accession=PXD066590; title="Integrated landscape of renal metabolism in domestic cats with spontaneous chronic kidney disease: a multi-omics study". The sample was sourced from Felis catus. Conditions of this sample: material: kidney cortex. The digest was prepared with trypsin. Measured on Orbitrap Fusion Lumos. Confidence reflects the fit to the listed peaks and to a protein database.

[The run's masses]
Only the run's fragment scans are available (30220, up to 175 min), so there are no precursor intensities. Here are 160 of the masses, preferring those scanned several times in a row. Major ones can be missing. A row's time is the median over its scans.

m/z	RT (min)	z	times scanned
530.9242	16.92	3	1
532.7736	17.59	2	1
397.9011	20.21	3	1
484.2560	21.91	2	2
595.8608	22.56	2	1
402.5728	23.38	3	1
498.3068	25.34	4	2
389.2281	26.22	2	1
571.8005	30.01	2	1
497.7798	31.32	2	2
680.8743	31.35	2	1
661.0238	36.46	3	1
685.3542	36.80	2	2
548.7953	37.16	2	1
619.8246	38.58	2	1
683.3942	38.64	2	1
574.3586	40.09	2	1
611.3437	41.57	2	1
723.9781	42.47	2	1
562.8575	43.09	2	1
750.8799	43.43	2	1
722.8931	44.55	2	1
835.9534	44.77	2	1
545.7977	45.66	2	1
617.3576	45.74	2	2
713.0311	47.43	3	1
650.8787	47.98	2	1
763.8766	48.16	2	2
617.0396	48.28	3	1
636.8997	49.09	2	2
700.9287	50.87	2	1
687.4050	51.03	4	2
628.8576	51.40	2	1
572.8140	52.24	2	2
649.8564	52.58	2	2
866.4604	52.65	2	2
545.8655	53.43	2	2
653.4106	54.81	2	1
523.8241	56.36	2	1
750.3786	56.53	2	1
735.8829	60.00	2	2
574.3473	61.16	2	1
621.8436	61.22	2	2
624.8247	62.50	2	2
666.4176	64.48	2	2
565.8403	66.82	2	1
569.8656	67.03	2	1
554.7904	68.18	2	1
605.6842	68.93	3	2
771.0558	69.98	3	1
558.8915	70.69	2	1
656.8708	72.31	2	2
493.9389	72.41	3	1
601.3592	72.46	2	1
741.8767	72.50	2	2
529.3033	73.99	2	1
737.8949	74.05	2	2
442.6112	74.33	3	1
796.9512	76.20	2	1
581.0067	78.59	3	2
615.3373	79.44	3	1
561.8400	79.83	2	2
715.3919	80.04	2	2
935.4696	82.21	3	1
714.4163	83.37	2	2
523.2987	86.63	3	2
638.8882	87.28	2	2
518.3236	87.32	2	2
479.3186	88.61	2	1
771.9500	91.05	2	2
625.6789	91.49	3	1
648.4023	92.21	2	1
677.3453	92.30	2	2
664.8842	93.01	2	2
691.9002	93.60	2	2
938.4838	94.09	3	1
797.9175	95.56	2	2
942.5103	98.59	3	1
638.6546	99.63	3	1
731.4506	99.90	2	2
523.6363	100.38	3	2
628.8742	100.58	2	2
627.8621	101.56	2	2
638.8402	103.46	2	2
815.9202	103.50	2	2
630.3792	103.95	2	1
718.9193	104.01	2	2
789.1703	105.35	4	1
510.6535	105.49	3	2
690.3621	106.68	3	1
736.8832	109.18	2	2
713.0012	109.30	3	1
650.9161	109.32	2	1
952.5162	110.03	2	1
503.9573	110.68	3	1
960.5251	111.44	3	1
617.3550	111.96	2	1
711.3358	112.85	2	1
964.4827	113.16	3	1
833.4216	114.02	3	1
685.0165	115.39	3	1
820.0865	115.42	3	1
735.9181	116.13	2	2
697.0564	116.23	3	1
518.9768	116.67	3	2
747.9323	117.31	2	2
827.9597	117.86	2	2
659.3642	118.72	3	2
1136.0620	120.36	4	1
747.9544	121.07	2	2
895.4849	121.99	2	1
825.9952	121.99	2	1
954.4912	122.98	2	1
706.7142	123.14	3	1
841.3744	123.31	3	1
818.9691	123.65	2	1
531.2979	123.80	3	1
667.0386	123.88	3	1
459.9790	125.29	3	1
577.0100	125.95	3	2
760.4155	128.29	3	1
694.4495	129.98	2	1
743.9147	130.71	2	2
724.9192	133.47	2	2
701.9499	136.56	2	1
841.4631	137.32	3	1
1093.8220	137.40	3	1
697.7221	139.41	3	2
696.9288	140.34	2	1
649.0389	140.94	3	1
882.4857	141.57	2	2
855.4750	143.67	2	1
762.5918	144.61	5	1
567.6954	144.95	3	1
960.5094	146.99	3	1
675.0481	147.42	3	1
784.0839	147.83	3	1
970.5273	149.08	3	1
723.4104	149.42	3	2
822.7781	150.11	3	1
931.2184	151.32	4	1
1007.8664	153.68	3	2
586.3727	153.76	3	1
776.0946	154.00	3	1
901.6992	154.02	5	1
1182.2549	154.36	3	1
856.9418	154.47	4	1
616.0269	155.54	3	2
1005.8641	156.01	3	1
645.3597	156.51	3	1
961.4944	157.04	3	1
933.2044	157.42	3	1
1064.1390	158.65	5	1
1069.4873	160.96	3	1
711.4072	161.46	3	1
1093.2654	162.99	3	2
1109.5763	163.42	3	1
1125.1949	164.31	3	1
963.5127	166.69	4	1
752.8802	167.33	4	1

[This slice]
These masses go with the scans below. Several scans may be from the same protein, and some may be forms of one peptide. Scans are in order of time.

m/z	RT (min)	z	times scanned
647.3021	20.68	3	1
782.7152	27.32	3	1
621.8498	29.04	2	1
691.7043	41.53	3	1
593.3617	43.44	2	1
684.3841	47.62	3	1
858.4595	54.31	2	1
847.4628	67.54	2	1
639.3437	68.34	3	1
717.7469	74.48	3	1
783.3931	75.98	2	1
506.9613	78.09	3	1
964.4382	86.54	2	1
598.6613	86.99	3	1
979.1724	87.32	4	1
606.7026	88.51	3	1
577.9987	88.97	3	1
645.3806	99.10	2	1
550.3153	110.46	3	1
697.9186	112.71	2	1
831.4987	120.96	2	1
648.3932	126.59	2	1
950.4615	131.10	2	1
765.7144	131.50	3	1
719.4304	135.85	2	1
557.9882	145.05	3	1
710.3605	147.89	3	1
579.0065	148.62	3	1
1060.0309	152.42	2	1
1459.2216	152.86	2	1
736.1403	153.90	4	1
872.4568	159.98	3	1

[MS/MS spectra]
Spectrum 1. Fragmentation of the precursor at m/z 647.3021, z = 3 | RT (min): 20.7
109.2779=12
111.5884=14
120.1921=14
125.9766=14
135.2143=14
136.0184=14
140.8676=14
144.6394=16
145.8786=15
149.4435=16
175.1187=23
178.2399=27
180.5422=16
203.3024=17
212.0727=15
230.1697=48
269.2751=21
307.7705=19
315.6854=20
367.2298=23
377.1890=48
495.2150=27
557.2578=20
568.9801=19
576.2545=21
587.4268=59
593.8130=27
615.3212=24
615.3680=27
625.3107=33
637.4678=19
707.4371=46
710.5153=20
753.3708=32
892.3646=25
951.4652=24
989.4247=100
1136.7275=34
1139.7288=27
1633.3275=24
Candidates:
1. [TMT6plex]-HEEQPTPGYDMHNR 0.99
Marked peaks:
175.12,y1
230.17,cleaved tag
367.23,b1
377.19,b4²⁺
495.22,y8²⁺
557.26,y4
625.31,b3
753.37,b4
892.36,y7
951.47,b6
989.42,y8

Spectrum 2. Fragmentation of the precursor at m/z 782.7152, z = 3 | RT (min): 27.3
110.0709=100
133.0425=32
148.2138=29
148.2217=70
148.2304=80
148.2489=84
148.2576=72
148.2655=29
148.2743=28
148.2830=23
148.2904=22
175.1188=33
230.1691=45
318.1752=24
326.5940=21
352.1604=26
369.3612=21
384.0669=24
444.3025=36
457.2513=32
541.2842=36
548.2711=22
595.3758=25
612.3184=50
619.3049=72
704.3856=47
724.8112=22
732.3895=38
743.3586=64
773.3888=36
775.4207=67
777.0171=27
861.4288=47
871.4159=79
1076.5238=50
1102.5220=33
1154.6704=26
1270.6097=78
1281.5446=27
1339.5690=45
Candidates:
1. [TMT6plex]-ASC[Carbamidomethyl]ALESQPAGGSQGSTAPQGR 0.90
Marked peaks:
133.04,imm. C(cam)
175.12,y1
230.17,cleaved tag
457.25,y4
548.27,b3
619.30,b4
732.39,b5
743.36,y16²⁺
773.39,y8
861.43,b6
1076.52,b8
1102.52,y12
1270.61,y14

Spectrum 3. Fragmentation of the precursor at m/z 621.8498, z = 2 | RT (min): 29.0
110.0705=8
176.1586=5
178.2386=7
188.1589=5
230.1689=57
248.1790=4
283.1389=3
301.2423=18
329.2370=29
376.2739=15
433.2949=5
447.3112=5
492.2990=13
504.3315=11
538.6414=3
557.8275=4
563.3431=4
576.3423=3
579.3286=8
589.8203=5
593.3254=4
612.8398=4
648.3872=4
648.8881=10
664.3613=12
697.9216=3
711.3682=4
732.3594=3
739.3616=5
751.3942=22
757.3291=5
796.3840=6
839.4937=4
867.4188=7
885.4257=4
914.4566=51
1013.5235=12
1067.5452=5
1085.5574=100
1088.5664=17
Candidates:
1. [TMT6plex]-VYSC[Carbamidomethyl]GAK[TMT6plex] 0.99
Marked peaks:
230.17,cleaved tag
301.24,a1
329.24,b1
376.27,y1
447.31,y2
492.30,b2
504.33,y3
579.33,b3
612.84,precursor-H2O²⁺
664.36,y4
711.37,a4
739.36,b4
751.39,y5
796.38,b5
867.42,b6
914.46,y6

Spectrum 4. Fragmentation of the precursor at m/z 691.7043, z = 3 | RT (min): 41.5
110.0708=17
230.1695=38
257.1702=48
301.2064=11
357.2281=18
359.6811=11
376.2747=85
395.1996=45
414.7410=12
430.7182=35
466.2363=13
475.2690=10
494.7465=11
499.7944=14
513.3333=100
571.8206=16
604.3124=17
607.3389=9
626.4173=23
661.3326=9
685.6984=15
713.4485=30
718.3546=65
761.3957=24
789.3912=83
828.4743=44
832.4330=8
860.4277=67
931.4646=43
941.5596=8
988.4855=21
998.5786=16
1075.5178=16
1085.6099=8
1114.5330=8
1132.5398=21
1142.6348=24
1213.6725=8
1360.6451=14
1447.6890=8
Candidates:
1. [TMT6plex]-ASSEGGAAAGSGLDSLHK[TMT6plex] 0.99
Marked peaks:
110.07,imm. H
230.17,cleaved tag
257.17,y2²⁺
301.21,b1
357.23,y4²⁺
376.27,y1
414.74,y5²⁺
475.27,b3
499.79,y7²⁺
513.33,y2
571.82,y9²⁺
604.31,b4
607.34,y10²⁺
626.42,y3
661.33,b5
685.70,precursor-H2O³⁺
713.45,y4
718.35,b6
761.40,a7
789.39,b7
828.47,y5
832.43,a8
860.43,b8
931.46,b9
941.56,y6
988.49,b10
998.58,y7
1075.52,b11
1085.61,y8
1114.53,b12-H2O
1132.54,b12
1142.63,y9
1213.67,y10
1360.65,b14
1447.69,b15

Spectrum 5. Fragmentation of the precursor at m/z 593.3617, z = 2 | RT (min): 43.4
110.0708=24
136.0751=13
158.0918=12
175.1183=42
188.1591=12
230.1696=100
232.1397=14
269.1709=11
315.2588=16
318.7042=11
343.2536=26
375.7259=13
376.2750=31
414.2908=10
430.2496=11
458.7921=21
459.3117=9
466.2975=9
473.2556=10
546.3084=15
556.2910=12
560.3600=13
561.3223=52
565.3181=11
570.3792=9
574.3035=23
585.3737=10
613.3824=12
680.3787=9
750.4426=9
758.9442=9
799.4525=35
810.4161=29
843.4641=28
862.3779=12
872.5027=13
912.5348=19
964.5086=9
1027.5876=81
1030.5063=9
Candidates:
1. [TMT6plex]-IAAQGELVR 0.99
Marked peaks:
158.09,y1-NH3
175.12,y1
230.17,cleaved tag
315.26,a1
343.25,b1
414.29,b2
613.38,b4
799.45,b6
843.46,y8
912.53,b7

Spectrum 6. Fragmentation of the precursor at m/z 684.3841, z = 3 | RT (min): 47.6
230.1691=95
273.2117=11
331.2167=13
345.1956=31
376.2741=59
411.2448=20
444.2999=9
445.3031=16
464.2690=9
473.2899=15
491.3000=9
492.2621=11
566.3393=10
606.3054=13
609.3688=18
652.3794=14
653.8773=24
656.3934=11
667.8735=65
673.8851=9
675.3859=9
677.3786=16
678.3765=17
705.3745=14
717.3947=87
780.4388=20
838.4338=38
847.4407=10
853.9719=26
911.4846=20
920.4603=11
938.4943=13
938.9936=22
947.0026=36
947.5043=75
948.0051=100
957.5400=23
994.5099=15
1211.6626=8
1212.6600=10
Candidates:
1. [TMT6plex]-DFGGVTNGK[TMT6plex]PEDK[TMT6plex] 0.99
Marked peaks:
230.17,cleaved tag
345.20,b1
376.27,y1
464.27,a2
473.29,y2-H2O
491.30,y2
492.26,b2
566.34,y6²⁺
606.31,b4
667.87,b9²⁺
673.89,y8²⁺
677.38,a5
678.38,precursor-H2O³⁺
705.37,b5
717.39,y4
780.44,y11²⁺
838.43,b12²⁺
853.97,y12²⁺
920.46,b7

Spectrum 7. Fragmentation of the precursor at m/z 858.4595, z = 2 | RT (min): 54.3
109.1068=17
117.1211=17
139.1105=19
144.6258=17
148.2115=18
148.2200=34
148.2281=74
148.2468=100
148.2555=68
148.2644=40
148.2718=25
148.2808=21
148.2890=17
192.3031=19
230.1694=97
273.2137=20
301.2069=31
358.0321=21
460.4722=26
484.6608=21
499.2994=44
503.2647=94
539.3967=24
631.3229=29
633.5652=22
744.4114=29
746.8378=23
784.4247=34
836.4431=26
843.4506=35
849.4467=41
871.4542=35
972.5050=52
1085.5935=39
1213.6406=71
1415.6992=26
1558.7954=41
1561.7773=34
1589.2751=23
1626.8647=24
Candidates:
1. [TMT6plex]-ASDQLTSPSTPLGGR 0.99
Marked peaks:
230.17,cleaved tag
273.21,a1
301.21,b1
499.30,y5
503.26,b3
631.32,b4
744.41,b5
784.42,y8
849.45,precursor-H2O²⁺
871.45,y9
972.51,y10
1085.59,y11
1213.64,y12
1415.70,y14

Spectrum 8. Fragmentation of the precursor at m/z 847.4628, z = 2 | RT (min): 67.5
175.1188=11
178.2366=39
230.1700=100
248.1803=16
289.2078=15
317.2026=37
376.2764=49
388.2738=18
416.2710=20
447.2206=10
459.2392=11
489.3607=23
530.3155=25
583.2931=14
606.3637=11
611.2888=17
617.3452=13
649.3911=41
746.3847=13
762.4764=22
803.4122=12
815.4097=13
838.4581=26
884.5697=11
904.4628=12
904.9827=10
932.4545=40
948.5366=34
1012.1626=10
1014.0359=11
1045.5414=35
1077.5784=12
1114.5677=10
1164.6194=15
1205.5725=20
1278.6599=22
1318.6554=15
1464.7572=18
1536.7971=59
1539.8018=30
Candidates:
1. [TMT6plex]-SVNSEGEIC[Carbamidomethyl]IK[TMT6plex] 0.99
Marked peaks:
230.17,cleaved tag
289.21,a1
317.20,b1
376.28,y1
388.27,a2
416.27,b2
489.36,y2
530.32,b3
617.35,b4
649.39,y3
746.38,b5
762.48,y4
803.41,b6
838.46,precursor-H2O²⁺
904.46,a7
932.45,b7
948.54,y6
1045.54,b8
1077.58,y7
1164.62,y8
1205.57,b9
1278.66,y9
1318.66,b10

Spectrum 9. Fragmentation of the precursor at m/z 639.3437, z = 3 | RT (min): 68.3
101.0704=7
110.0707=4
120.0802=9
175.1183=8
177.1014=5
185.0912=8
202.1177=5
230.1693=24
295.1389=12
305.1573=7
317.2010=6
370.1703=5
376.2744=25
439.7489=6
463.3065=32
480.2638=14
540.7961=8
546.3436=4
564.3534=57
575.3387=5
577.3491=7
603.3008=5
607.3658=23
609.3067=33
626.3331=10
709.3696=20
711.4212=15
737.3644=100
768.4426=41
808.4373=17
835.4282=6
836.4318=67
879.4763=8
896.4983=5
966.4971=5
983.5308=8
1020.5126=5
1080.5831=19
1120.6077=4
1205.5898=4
Candidates:
1. [TMT6plex]-SYEQVPSQGFTSK[TMT6plex] 0.99
Marked peaks:
101.07,imm. Q
120.08,imm. F
185.09,internal-PS
230.17,cleaved tag
317.20,b1
370.17,internal-PSQG
376.27,y1
439.75,y6-H2O²⁺
463.31,y2
480.26,b2
540.80,y8²⁺
546.34,y3-H2O
564.35,y3
609.31,b3
709.37,a4
711.42,y4
737.36,b4
768.44,y5
808.44,a5
836.43,b5
879.48,y6-NH3
896.50,y6
966.50,y7-NH3
983.53,y7
1020.51,b7
1080.58,y8
1205.59,b9

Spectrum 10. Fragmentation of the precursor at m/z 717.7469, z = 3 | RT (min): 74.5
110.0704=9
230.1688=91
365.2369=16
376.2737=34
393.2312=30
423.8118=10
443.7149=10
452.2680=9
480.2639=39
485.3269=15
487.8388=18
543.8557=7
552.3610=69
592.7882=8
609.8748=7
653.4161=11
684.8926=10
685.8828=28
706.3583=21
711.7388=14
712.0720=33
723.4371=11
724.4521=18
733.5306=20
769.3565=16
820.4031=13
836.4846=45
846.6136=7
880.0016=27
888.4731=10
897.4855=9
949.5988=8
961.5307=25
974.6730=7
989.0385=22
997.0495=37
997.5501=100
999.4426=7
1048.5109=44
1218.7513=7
Candidates:
1. [TMT6plex]-YSPENLDEQIK[TMT6plex]K[TMT6plex] 0.99
Marked peaks:
230.17,cleaved tag
365.24,a1
376.27,y1
393.23,b1
423.81,y3²⁺
452.27,a2
480.26,b2
487.84,y4²⁺
552.36,y5²⁺
609.87,y6²⁺
706.36,b4
711.74,precursor-H2O³⁺
712.07,precursor-NH3³⁺
723.44,y8²⁺
733.53,y2
820.40,b5
836.48,y10²⁺
846.61,y3
880.00,y11²⁺
888.47,b11²⁺
974.67,y4
1048.51,b7
1218.75,y6

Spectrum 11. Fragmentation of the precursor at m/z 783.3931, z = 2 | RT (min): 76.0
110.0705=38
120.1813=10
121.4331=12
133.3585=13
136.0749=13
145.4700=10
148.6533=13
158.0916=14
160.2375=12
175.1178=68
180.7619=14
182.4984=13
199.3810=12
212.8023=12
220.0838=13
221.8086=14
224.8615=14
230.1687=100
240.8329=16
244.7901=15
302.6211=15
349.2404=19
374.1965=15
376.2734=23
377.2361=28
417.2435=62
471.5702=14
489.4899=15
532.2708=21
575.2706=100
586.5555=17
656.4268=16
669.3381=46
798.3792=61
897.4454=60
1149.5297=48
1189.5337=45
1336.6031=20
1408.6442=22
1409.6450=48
Candidates:
1. [TMT6plex]-FYEEVHDLER 0.99
Marked peaks:
110.07,imm. H
136.07,imm. Y
158.09,y1-NH3
175.12,y1
230.17,cleaved tag
349.24,a1
377.24,b1
417.24,y3
532.27,y4
575.27,b7²⁺
669.34,b3
798.38,b4
897.45,b5
1149.53,b7
1189.53,y9

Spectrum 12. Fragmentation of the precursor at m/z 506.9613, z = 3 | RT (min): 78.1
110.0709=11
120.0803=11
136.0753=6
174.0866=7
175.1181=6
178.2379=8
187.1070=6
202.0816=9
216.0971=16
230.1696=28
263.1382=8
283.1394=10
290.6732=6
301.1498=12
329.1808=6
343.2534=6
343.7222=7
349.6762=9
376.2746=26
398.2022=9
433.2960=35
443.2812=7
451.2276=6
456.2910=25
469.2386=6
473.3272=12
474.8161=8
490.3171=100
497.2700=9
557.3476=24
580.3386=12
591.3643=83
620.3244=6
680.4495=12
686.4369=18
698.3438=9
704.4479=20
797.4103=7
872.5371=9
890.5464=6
Candidates:
1. NSVSQISVLTGGK[TMT6plex] 0.99
Marked peaks:
174.09,a2
187.11,internal-SV
202.08,b2
216.10,internal-SQ
230.17,cleaved tag
283.14,b3-H2O
301.15,b3
329.18,internal-SQI
343.72,y5-H2O²⁺
376.27,y1
433.30,y2
490.32,y3
557.35,y9-H2O²⁺
591.36,y4
686.44,y5-H2O
698.34,b7-H2O
704.45,y5
797.41,b8-H2O
872.54,y7-H2O
890.55,y7

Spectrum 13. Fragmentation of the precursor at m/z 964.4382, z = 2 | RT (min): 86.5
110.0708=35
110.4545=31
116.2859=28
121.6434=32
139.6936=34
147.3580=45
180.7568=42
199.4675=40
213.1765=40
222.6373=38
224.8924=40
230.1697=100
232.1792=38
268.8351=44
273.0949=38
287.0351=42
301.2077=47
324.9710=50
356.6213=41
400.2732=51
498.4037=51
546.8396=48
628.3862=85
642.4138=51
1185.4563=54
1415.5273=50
Candidates:
1. [TMT6plex]-AVLDDC[Carbamidomethyl]SC[Carbamidomethyl]C[Carbamidomethyl]LVC[Carbamidomethyl]AR 0.90
Marked peaks:
230.17,cleaved tag
301.21,b1
400.27,b2
628.39,b4
1185.46,y9
1415.53,y11

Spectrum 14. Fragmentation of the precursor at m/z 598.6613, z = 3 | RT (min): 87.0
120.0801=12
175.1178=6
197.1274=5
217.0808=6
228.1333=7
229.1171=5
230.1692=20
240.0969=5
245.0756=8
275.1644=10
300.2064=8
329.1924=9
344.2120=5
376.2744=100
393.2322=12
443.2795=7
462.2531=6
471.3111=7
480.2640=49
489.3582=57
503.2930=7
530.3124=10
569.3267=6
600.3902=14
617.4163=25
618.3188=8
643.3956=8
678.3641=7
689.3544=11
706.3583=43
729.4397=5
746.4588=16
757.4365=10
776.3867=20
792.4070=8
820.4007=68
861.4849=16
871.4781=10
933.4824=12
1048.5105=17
Compared with scan 10, the neutral mass is about 357.26 Da lighter. The peaks in common include that scan's b1, b2, b4, b5, b7 and y1. Shifted by that mass: that scan's y3 to 489.36 (y2 here), y4 to 617.42 (y3 here), y6 to 861.48 (y5 here).
Candidates:
1. [TMT6plex]-YSPENLDEQIK[TMT6plex] 0.99
Marked peaks:
217.08,internal-DE-CO
228.13,internal-NL
229.12,internal-LD
230.17,cleaved tag
245.08,internal-DE
376.27,y1
393.23,b1
462.25,b2-H2O
480.26,b2
489.36,y2
600.39,y3-NH3
617.42,y3
678.36,a4
706.36,b4
746.46,y4
792.41,a5
820.40,b5
861.48,y5
933.48,b6
1048.51,b7

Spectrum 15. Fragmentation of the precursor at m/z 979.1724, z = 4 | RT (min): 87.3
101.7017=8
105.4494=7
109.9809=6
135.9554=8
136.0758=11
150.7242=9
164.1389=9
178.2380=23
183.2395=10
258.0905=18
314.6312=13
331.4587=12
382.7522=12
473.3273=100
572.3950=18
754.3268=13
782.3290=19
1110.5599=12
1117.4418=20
Candidates:
1. [TMT6plex]-C[Carbamidomethyl]GDGYYGDSTAGTSSDC[Carbamidomethyl]QPC[Carbamidomethyl]PC[Carbamidomethyl]PGGSSC[Carbamidomethyl]AVVPK[TMT6plex] via the M+1 peak 0.60
Marked peaks:
136.08,imm. Y
258.09,internal-PC[Carbamidomethyl]
473.33,y2
572.40,y3
782.33,b5
1117.44,b8

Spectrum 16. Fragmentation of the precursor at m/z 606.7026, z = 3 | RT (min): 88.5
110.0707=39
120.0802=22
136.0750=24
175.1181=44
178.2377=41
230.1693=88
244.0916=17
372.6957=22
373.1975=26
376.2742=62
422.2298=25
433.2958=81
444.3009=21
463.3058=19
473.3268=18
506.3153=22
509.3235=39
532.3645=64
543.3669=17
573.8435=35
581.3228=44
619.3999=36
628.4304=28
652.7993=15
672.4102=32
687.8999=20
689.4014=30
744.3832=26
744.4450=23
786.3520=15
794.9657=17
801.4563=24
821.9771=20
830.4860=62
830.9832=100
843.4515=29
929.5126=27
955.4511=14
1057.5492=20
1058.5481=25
Candidates:
1. [TMT6plex]-TIVEEQMILK[TMT6plex]R 0.99
Marked peaks:
175.12,y1
230.17,cleaved tag
444.30,b2
509.32,y6²⁺
543.37,b3
573.84,y7²⁺
628.43,y3-NH3
672.41,b4
687.90,y9²⁺
744.45,y10²⁺
801.46,b5
929.51,b6

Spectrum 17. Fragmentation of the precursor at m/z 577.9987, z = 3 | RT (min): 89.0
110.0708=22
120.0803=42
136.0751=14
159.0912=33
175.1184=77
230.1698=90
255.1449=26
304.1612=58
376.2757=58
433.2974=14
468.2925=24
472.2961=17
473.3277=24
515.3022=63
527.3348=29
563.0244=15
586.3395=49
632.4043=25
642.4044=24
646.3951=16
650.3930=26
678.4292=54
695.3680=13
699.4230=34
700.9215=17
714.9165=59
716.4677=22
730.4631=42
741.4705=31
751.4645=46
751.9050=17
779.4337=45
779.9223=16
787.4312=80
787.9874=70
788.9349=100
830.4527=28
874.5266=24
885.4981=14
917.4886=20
Candidates:
1. [TMT6plex]-LENLWGK[TMT6plex]EER 0.99
Marked peaks:
159.09,imm. W
175.12,y1
230.17,cleaved tag
304.16,y2
472.30,b2
586.34,b3
650.39,b7²⁺
695.37,y9²⁺
699.42,b4
714.92,b8²⁺
779.43,b9²⁺
830.45,y5-NH3
885.50,b5

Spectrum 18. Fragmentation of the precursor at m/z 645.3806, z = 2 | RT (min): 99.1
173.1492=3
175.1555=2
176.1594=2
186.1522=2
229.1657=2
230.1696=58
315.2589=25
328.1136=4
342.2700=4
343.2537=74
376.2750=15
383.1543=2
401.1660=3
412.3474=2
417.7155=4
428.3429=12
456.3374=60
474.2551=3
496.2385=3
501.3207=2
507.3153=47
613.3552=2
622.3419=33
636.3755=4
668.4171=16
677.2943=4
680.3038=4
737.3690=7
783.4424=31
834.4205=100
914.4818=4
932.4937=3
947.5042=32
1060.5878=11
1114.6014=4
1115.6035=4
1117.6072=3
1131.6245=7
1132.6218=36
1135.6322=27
Candidates:
1. [TMT6plex]-LLPDDMK[TMT6plex] 0.99
Marked peaks:
230.17,cleaved tag
315.26,a1
328.11,internal-PDD
343.25,b1
376.28,y1
417.72,y5²⁺
428.34,a2
456.34,b2
474.26,y6²⁺
507.32,y2
622.34,y3
636.38,precursor-H2O²⁺
668.42,b4
737.37,y4
783.44,b5
834.42,y5
914.48,b6
947.50,y6

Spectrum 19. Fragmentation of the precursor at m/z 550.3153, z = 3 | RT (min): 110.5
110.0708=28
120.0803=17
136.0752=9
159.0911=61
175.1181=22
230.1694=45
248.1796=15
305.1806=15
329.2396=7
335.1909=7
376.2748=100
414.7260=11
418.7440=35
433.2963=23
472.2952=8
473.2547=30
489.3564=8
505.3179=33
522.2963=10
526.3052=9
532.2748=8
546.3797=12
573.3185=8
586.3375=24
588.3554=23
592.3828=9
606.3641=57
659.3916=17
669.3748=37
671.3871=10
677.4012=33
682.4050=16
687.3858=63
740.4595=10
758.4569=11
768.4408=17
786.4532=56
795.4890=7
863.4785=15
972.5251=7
Candidates:
1. [TMT6plex]-NEITVWATEK[TMT6plex] 0.99
Marked peaks:
159.09,imm. W
230.17,cleaved tag
376.27,y1
473.25,b2
505.32,y2
586.34,b3
588.36,y3-H2O
606.36,y3
659.39,y4-H2O
669.37,b4-H2O
677.40,y4
687.39,b4
758.46,a5
768.44,b5-H2O
786.45,b5
863.48,y5
972.53,b6

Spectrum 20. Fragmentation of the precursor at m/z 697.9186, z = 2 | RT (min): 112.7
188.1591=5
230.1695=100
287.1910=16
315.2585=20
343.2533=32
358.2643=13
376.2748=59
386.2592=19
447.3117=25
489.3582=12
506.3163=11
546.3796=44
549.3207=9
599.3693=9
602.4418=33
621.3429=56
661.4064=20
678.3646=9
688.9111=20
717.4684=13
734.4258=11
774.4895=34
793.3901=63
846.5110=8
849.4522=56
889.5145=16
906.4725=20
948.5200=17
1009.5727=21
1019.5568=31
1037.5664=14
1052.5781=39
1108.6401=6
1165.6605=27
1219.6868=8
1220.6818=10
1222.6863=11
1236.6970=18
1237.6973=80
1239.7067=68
Candidates:
1. [TMT6plex]-LYDIDVAK[TMT6plex] 0.99
Marked peaks:
230.17,cleaved tag
315.26,a1
343.25,b1
358.26,y1-H2O
376.27,y1
447.31,y2
506.32,b2
546.38,y3
621.34,b3
661.41,y4
688.91,precursor-H2O²⁺
734.43,b4
774.49,y5
849.45,b5
889.51,y6
948.52,b6
1019.56,b7
1052.58,y7

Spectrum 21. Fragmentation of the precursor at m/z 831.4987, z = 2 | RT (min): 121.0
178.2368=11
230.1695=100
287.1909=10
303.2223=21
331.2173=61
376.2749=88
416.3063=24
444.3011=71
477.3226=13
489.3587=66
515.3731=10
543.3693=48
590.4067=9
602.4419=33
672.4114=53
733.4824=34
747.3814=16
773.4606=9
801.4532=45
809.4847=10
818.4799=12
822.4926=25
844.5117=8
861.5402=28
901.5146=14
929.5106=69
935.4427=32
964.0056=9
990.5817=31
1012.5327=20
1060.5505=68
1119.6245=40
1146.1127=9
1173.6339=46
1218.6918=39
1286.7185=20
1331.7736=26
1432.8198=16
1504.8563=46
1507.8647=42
Compared with scan 16, the neutral mass is about 156.10 Da lighter. Recurring here: scan 16's b2, b3, b4, b5 and b6.
Candidates:
1. [TMT6plex]-TIVEEQMILK[TMT6plex] 0.99
Marked peaks:
230.17,cleaved tag
303.22,a1
331.22,b1
376.27,y1
416.31,a2
444.30,b2
489.36,y2
515.37,a3
543.37,b3
602.44,y3
672.41,b4
733.48,y4
773.46,a5
801.45,b5
822.49,precursor-H2O²⁺
844.51,y5-NH3
861.54,y5
901.51,a6
929.51,b6
990.58,y6
1060.55,b7
1119.62,y7
1173.63,b8
1218.69,y8
1286.72,b9
1331.77,y9

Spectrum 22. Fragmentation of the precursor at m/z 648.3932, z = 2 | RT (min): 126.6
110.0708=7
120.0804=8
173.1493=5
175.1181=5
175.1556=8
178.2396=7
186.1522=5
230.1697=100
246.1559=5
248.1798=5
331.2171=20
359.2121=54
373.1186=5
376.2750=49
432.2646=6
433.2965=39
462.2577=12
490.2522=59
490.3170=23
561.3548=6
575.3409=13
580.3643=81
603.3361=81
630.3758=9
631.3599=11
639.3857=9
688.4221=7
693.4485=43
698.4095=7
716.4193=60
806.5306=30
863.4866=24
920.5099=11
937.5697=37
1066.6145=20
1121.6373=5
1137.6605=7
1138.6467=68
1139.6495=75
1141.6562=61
Candidates:
1. [TMT6plex]-EMLIFGK[TMT6plex] 0.99
Marked peaks:
120.08,imm. F
230.17,cleaved tag
331.22,a1
359.21,b1
376.28,y1
433.30,y2
462.26,a2
490.25,b2
575.34,a3
580.36,y3
603.34,b3
639.39,precursor-H2O²⁺
688.42,a4
693.45,y4
698.41,b4-H2O
716.42,b4
806.53,y5
863.49,b5
920.51,b6
937.57,y6

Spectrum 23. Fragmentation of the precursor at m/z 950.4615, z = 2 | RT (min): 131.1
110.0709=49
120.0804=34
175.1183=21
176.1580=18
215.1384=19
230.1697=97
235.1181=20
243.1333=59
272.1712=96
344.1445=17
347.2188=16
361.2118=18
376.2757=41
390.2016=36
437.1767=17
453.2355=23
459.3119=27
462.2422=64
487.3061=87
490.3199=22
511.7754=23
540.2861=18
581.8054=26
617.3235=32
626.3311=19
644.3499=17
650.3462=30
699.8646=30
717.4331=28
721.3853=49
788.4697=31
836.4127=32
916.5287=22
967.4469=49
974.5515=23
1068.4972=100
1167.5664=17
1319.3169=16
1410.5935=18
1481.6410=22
Candidates:
1. IEFLDDVTMDAC[Carbamidomethyl]NK[TMT6plex] 0.90
Marked peaks:
120.08,imm. F
215.14,a2
230.17,cleaved tag
243.13,b2
344.14,internal-LDD
376.28,y1
390.20,b3
490.32,y2
650.35,y3
721.39,y4
836.41,y5
967.45,y6
1068.50,y7
1167.57,y8
1410.59,b12

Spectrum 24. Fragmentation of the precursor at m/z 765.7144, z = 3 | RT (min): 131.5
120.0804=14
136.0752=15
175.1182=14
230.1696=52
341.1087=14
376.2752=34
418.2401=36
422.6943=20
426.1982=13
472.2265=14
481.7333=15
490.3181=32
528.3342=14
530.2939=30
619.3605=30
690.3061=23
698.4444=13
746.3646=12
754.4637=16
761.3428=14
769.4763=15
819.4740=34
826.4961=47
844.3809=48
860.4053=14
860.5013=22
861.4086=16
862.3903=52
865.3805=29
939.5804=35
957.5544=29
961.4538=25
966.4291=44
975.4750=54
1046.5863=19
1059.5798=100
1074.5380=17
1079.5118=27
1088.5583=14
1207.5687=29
Candidates:
1. [TMT6plex]-AC[Carbamidomethyl]NDATLIQITSNMDSVGR 0.99
Marked peaks:
175.12,y1
230.17,cleaved tag
418.24,y4
690.31,b4
761.34,b5
844.38,b6-H2O
862.39,b6
865.38,y8
966.43,y9
975.48,b7
1079.51,y10
1088.56,b8
1207.57,y11
Likely co-fragmented peptide: [TMT6plex]-WNTDNTLGTEISLENK[TMT6plex]/3 at m/z 765.07, with y1 376.28, y2 490.32, b2 530.29, y3 619.36, b4 746.36, y5 819.47, b5 860.41, b6 961.45, b7 1074.54

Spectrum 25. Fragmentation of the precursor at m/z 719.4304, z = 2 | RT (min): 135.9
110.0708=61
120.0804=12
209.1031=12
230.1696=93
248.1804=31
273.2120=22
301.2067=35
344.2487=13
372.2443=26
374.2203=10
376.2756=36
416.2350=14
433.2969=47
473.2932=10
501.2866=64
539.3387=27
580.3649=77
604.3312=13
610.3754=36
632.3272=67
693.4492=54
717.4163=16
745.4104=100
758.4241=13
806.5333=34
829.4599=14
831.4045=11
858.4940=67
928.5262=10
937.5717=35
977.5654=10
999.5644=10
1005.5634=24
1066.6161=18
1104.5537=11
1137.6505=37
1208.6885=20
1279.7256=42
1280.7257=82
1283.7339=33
Relative to scan 22, this peptide measures about 142.07 Da heavier. Recurring here: that scan's y1, y2, y3, y4, y5 and y6. Moved by the same mass: scan 22's b1 to 501.29 (b3 here), b2 to 632.33 (b4 here), b3 to 745.41 (b5 here), b4 to 858.49 (b6 here), b5 to 1005.56 (b7 here).
Candidates:
1. [TMT6plex]-AAEMLIFGK[TMT6plex] 0.99
Marked peaks:
120.08,imm. F
230.17,cleaved tag
273.21,a1
301.21,b1
344.25,a2
372.24,b2
376.28,y1
433.30,y2
473.29,a3
501.29,b3
580.36,y3
604.33,a4
632.33,b4
693.45,y4
717.42,a5
745.41,b5
806.53,y5
858.49,b6
937.57,y6
977.57,a7
1005.56,b7
1066.62,y7
1137.65,y8

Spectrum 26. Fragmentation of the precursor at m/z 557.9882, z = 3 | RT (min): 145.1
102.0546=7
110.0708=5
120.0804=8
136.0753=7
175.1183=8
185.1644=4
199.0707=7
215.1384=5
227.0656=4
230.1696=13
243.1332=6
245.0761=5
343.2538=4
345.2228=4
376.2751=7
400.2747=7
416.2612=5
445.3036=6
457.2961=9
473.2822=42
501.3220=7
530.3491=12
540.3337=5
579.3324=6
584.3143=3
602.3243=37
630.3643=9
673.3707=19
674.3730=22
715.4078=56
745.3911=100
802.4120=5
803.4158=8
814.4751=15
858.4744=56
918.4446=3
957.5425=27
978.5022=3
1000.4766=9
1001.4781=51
Candidates:
1. [TMT6plex]-LSAEDLVLEGAGLR 0.99
Marked peaks:
102.05,imm. E
175.12,y1
215.14,internal-LE-CO
227.07,internal-ED-H2O
230.17,cleaved tag
243.13,internal-LE
245.08,internal-ED
343.25,b1
345.22,y3
416.26,y4
473.28,y5
501.32,b3
584.31,y6-H2O
602.32,y6
630.36,b4
715.41,y7
745.39,b5
814.48,y8
858.47,b6
957.54,b7

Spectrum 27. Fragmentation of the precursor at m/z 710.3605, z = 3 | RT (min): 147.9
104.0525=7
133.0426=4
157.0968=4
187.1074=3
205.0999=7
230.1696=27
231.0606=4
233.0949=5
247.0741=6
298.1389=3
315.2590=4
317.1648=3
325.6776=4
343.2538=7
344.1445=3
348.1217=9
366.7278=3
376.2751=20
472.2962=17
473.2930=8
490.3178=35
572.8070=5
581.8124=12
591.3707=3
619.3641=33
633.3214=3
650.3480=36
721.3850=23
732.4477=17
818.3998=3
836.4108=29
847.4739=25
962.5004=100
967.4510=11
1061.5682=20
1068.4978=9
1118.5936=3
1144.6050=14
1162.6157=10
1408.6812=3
Relative to scan 23, the neutral mass is about 229.15 Da heavier. The peaks in common include that scan's y1, y2, y3, y4, y5, y6 and y7. Moved by the same mass: scan 23's b2 to 472.30, b3 to 619.36.
Candidates:
1. [TMT6plex]-IEFLDDVTMDAC[Carbamidomethyl]NK[TMT6plex] 0.99
Marked peaks:
104.05,imm. M
133.04,imm. C(cam)
205.10,internal-TM-CO
230.17,cleaved tag
231.06,internal-DD
233.09,internal-TM
247.07,internal-MD
315.26,a1
317.16,y3-NH3²⁺
325.68,y3²⁺
343.25,b1
344.14,internal-LDD
348.12,internal-TMD
376.28,y1
472.30,b2
473.29,y2-NH3
490.32,y2
591.37,a3
619.36,b3
633.32,y3-NH3
650.35,y3
721.39,y4
732.45,b4
818.40,y5-H2O
836.41,y5
847.47,b5
962.50,b6
967.45,y6
1061.57,b7
1068.50,y7
1144.61,b8-H2O
1162.62,b8
1408.68,b10

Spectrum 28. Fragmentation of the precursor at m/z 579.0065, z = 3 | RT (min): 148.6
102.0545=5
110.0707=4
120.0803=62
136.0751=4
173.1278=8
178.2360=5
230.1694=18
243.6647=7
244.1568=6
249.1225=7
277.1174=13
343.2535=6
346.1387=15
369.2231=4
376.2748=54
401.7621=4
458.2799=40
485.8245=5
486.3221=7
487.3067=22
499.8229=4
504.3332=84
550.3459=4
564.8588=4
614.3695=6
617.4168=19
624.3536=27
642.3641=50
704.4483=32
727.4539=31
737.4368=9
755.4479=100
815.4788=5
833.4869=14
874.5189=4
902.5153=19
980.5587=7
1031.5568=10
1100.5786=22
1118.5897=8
Candidates:
1. [TMT6plex]-LDPSIFESLQK[TMT6plex] 0.99
Marked peaks:
102.05,imm. E
120.08,imm. F
230.17,cleaved tag
244.16,y2-NH3²⁺
249.12,internal-FE-CO
277.12,internal-FE
343.25,b1
376.27,y1
458.28,b2
486.32,y2-H2O
487.31,y2-NH3
504.33,y2
614.37,a4
617.42,y3
624.35,b4-H2O
642.36,b4
704.45,y4
727.45,a5
737.44,b5-H2O
755.45,b5
815.48,y5-H2O
833.49,y5
874.52,a6
902.52,b6
980.56,y6
1031.56,b7
1100.58,b8-H2O
1118.59,b8

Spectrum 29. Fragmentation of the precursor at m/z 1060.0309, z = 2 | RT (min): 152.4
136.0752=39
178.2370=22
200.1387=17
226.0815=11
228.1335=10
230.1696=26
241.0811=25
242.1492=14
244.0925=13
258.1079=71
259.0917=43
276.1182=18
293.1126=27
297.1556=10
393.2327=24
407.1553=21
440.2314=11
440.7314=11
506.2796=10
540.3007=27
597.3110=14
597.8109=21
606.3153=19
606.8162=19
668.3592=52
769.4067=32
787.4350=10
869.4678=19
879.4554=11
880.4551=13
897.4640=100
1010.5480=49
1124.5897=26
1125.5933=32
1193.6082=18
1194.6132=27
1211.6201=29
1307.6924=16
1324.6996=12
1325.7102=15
Candidates:
1. [TMT6plex]-YFQTQINSLYENIQE 0.99
Marked peaks:
136.08,imm. Y
200.14,internal-IN-CO
226.08,internal-EN-H2O
228.13,internal-IN
230.17,cleaved tag
242.15,internal-QI
244.09,internal-EN
258.11,y2-H2O
259.09,y2-NH3
276.12,y2
293.11,internal-YE
393.23,b1
407.16,internal-YEN
540.30,b2
668.36,b3
769.41,b4
869.47,a5
879.46,b5-H2O
880.46,b5-H2O iso1
897.46,b5
1010.55,b6
1124.59,b7
1125.59,b7 iso1
1193.61,b8-H2O
1211.62,b8
1324.70,b9
1325.71,b9 iso1

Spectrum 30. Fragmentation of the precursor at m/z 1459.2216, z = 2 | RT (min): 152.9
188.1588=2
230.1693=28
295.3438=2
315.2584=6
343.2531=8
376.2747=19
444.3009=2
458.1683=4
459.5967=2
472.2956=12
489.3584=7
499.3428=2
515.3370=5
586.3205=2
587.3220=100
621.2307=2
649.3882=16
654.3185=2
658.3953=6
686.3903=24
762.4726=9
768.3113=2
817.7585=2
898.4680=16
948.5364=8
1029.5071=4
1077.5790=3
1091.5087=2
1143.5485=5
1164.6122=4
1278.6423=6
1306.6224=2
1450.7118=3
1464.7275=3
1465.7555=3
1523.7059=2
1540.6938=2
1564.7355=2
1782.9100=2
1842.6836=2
Against scan 8, the neutral mass is about 1223.52 Da heavier. Shared peaks include scan 8's y1, y2, y3, y4, y6, y7, y8 and y9.
Candidates:
1. [TMT6plex]-LEDVPDMNYFSVNSEGEIC[Carbamidomethyl]IK[TMT6plex] 0.99
Marked peaks:
230.17,cleaved tag
315.26,a1
343.25,b1
376.27,y1
444.30,a2
458.17,internal-PDMN
472.30,b2
489.36,y2
587.32,b3
621.23,internal-PDMNY
649.39,y3
658.40,a4
686.39,b4
762.47,y4
898.47,b6
948.54,y6
1029.51,b7
1077.58,y7
1143.55,b8
1164.61,y8
1278.64,y9
1306.62,b9
1450.71,precursor-NH3²⁺

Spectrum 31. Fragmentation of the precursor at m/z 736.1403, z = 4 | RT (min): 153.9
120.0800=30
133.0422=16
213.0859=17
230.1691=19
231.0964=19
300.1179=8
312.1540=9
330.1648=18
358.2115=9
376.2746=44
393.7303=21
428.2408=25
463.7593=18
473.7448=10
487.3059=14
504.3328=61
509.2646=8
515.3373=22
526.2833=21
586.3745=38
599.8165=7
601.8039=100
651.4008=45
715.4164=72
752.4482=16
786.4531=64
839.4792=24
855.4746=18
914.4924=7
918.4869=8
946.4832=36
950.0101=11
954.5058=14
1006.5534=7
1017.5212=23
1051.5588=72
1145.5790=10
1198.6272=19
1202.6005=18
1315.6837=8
Candidates:
1. [TMT6plex]-ITAAEAC[Carbamidomethyl]AQGLVTEVFPDSTFQK[TMT6plex] 0.99
Marked peaks:
120.08,imm. F
133.04,imm. C(cam)
213.09,internal-PD
230.17,cleaved tag
231.10,internal-TE
300.12,internal-PDS
312.15,internal-VTE-H2O
330.16,internal-VTE
376.27,y1
487.31,y2-NH3
504.33,y2
515.34,b3
526.28,y7²⁺
586.37,b4
599.82,y8²⁺
651.40,y3
715.42,b5
752.45,y4
786.45,b6
839.48,y5
918.49,a7
946.48,b7
954.51,y6
1017.52,b8
1051.56,y7
1145.58,b9
1198.63,y8
1202.60,b10
1315.68,b11

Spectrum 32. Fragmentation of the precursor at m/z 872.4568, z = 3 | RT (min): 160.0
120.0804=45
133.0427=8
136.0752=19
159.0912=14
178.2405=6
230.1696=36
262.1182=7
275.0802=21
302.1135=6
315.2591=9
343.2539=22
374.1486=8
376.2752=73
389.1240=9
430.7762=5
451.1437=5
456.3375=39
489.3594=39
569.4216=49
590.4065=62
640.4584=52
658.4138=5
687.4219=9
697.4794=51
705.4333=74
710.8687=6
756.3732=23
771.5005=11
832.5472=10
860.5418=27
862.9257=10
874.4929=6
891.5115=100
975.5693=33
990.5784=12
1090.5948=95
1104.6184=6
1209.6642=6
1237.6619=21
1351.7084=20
Candidates:
1. [TMT6plex]-LLLAGYDDFNC[Carbamidomethyl]NVWDTLK[TMT6plex] 0.99
Marked peaks:
120.08,imm. F
133.04,imm. C(cam)
136.08,imm. Y
159.09,imm. W
230.17,cleaved tag
262.12,internal-FN
275.08,internal-NC[Carbamidomethyl]
302.11,internal-WD
315.26,a1
343.25,b1
374.15,internal-C[Carbamidomethyl]NV
376.28,y1
389.12,internal-NC[Carbamidomethyl]N
451.14,internal-GYDD
456.34,b2
489.36,y2
569.42,b3
590.41,y3
640.46,b4
687.42,y4-H2O
697.48,b5
705.43,y4
832.55,a6
860.54,b6
874.49,y5-NH3
891.51,y5
975.57,b7
990.58,y6
1090.59,b8
1104.62,y7
1209.66,a9
1237.66,b9
1351.71,b10

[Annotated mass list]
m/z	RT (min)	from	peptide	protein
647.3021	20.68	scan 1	[TMT6plex]-HEEQPTPGYDMHNR	TJP1
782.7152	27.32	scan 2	[TMT6plex]-ASC[Carbamidomethyl]ALESQPAGGSQGSTAPQGR	PALM2AKAP2
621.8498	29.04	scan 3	[TMT6plex]-VYSC[Carbamidomethyl]GAK[TMT6plex]	ACSL5
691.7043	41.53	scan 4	[TMT6plex]-ASSEGGAAAGSGLDSLHK[TMT6plex]	ARPC1B
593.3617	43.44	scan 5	[TMT6plex]-IAAQGELVR	WARS1
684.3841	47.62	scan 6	[TMT6plex]-DFGGVTNGK[TMT6plex]PEDK[TMT6plex]	ACAD9
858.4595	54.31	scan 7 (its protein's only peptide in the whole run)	[TMT6plex]-ASDQLTSPSTPLGGR	TBC1D9B (rests on one peptide)
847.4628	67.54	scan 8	[TMT6plex]-SVNSEGEIC[Carbamidomethyl]IK[TMT6plex]	ACSL5
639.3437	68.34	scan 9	[TMT6plex]-SYEQVPSQGFTSK[TMT6plex]	TJP1
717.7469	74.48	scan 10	[TMT6plex]-YSPENLDEQIK[TMT6plex]K[TMT6plex]	ACAD9
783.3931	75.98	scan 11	[TMT6plex]-FYEEVHDLER	NAP1L4
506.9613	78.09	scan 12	NSVSQISVLTGGK[TMT6plex]	ARPC1B
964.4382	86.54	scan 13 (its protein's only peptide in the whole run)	[TMT6plex]-AVLDDC[Carbamidomethyl]SC[Carbamidomethyl]C[Carbamidomethyl]LVC[Carbamidomethyl]AR	CCN3 (rests on one peptide)
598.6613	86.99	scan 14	[TMT6plex]-YSPENLDEQIK[TMT6plex]	ACAD9
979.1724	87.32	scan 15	[TMT6plex]-C[Carbamidomethyl]GDGYYGDSTAGTSSDC[Carbamidomethyl]QPC[Carbamidomethyl]PC[Carbamidomethyl]PGGSSC[Carbamidomethyl]AVVPK[TMT6plex] via the M+1 peak (uncertain)	LAMC1, if the peptide is right
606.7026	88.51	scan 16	[TMT6plex]-TIVEEQMILK[TMT6plex]R	ACAD9
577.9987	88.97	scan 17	[TMT6plex]-LENLWGK[TMT6plex]EER	LGALS3
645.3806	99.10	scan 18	[TMT6plex]-LLPDDMK[TMT6plex]	ACSL5
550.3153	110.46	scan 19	[TMT6plex]-NEITVWATEK[TMT6plex]	TRIB1
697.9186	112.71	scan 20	[TMT6plex]-LYDIDVAK[TMT6plex]	Ribosomal protein L23/L25 N-terminal domain-containing protein (A0ABI8ADZ2)
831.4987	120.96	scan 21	[TMT6plex]-TIVEEQMILK[TMT6plex]	ACAD9
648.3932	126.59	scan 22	[TMT6plex]-EMLIFGK[TMT6plex]	ECI2
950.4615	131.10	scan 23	IEFLDDVTMDAC[Carbamidomethyl]NK[TMT6plex]	LDHD
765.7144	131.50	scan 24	[TMT6plex]-AC[Carbamidomethyl]NDATLIQITSNMDSVGR	GNB4
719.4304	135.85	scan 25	[TMT6plex]-AAEMLIFGK[TMT6plex]	ECI2
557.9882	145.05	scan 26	[TMT6plex]-LSAEDLVLEGAGLR	LAMC1
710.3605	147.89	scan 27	[TMT6plex]-IEFLDDVTMDAC[Carbamidomethyl]NK[TMT6plex]	LDHD
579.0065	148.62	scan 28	[TMT6plex]-LDPSIFESLQK[TMT6plex]	RUVBL1
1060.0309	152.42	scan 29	[TMT6plex]-YFQTQINSLYENIQE	ACSL5
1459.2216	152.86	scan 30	[TMT6plex]-LEDVPDMNYFSVNSEGEIC[Carbamidomethyl]IK[TMT6plex]	ACSL5
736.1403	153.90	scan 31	[TMT6plex]-ITAAEAC[Carbamidomethyl]AQGLVTEVFPDSTFQK[TMT6plex]	ECI2
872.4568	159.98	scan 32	[TMT6plex]-LLLAGYDDFNC[Carbamidomethyl]NVWDTLK[TMT6plex]	GNB4

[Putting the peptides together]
- Scans 1 and 9: 2 peptides of Tight junction protein 1 (TJP1, A0ABI7WLL3). These scans cover residues 1383-1396 and 1424-1436 of its 1994 residues.
- Scans 3, 8, 18, 29 and 30: 5 peptides of Long-chain-fatty-acid--CoA ligase (ACSL5, A0ABI7W132). These scans cover residues 372-378, 388-394, 529-549 and 722-736 of its 736 residues.
- Scans 4 and 12: 2 peptides of Actin-related protein 2/3 complex subunit (ARPC1B, A0ABI7WC40). These scans cover residues 293-323 of its 356 residues.
- Scans 6, 10, 14, 16 and 21: 5 peptides of Acyl-CoA dehydrogenase family member 9 (ACAD9, A0ABI7WV79). These scans cover residues 250-262, 522-532 and 589-600 of its 621 residues.
- Scans 22, 25 and 31: 3 peptides of Enoyl-CoA delta isomerase 2 (ECI2, A0ABI8A2R4). These scans cover residues 384-392 and 394-416 of its 482 residues.
- Scans 24 and 32: 2 peptides of G protein subunit beta 4 (GNB4, A0ABI7Z5G8). These scans cover residues 24-42 and 284-301 of its 340 residues.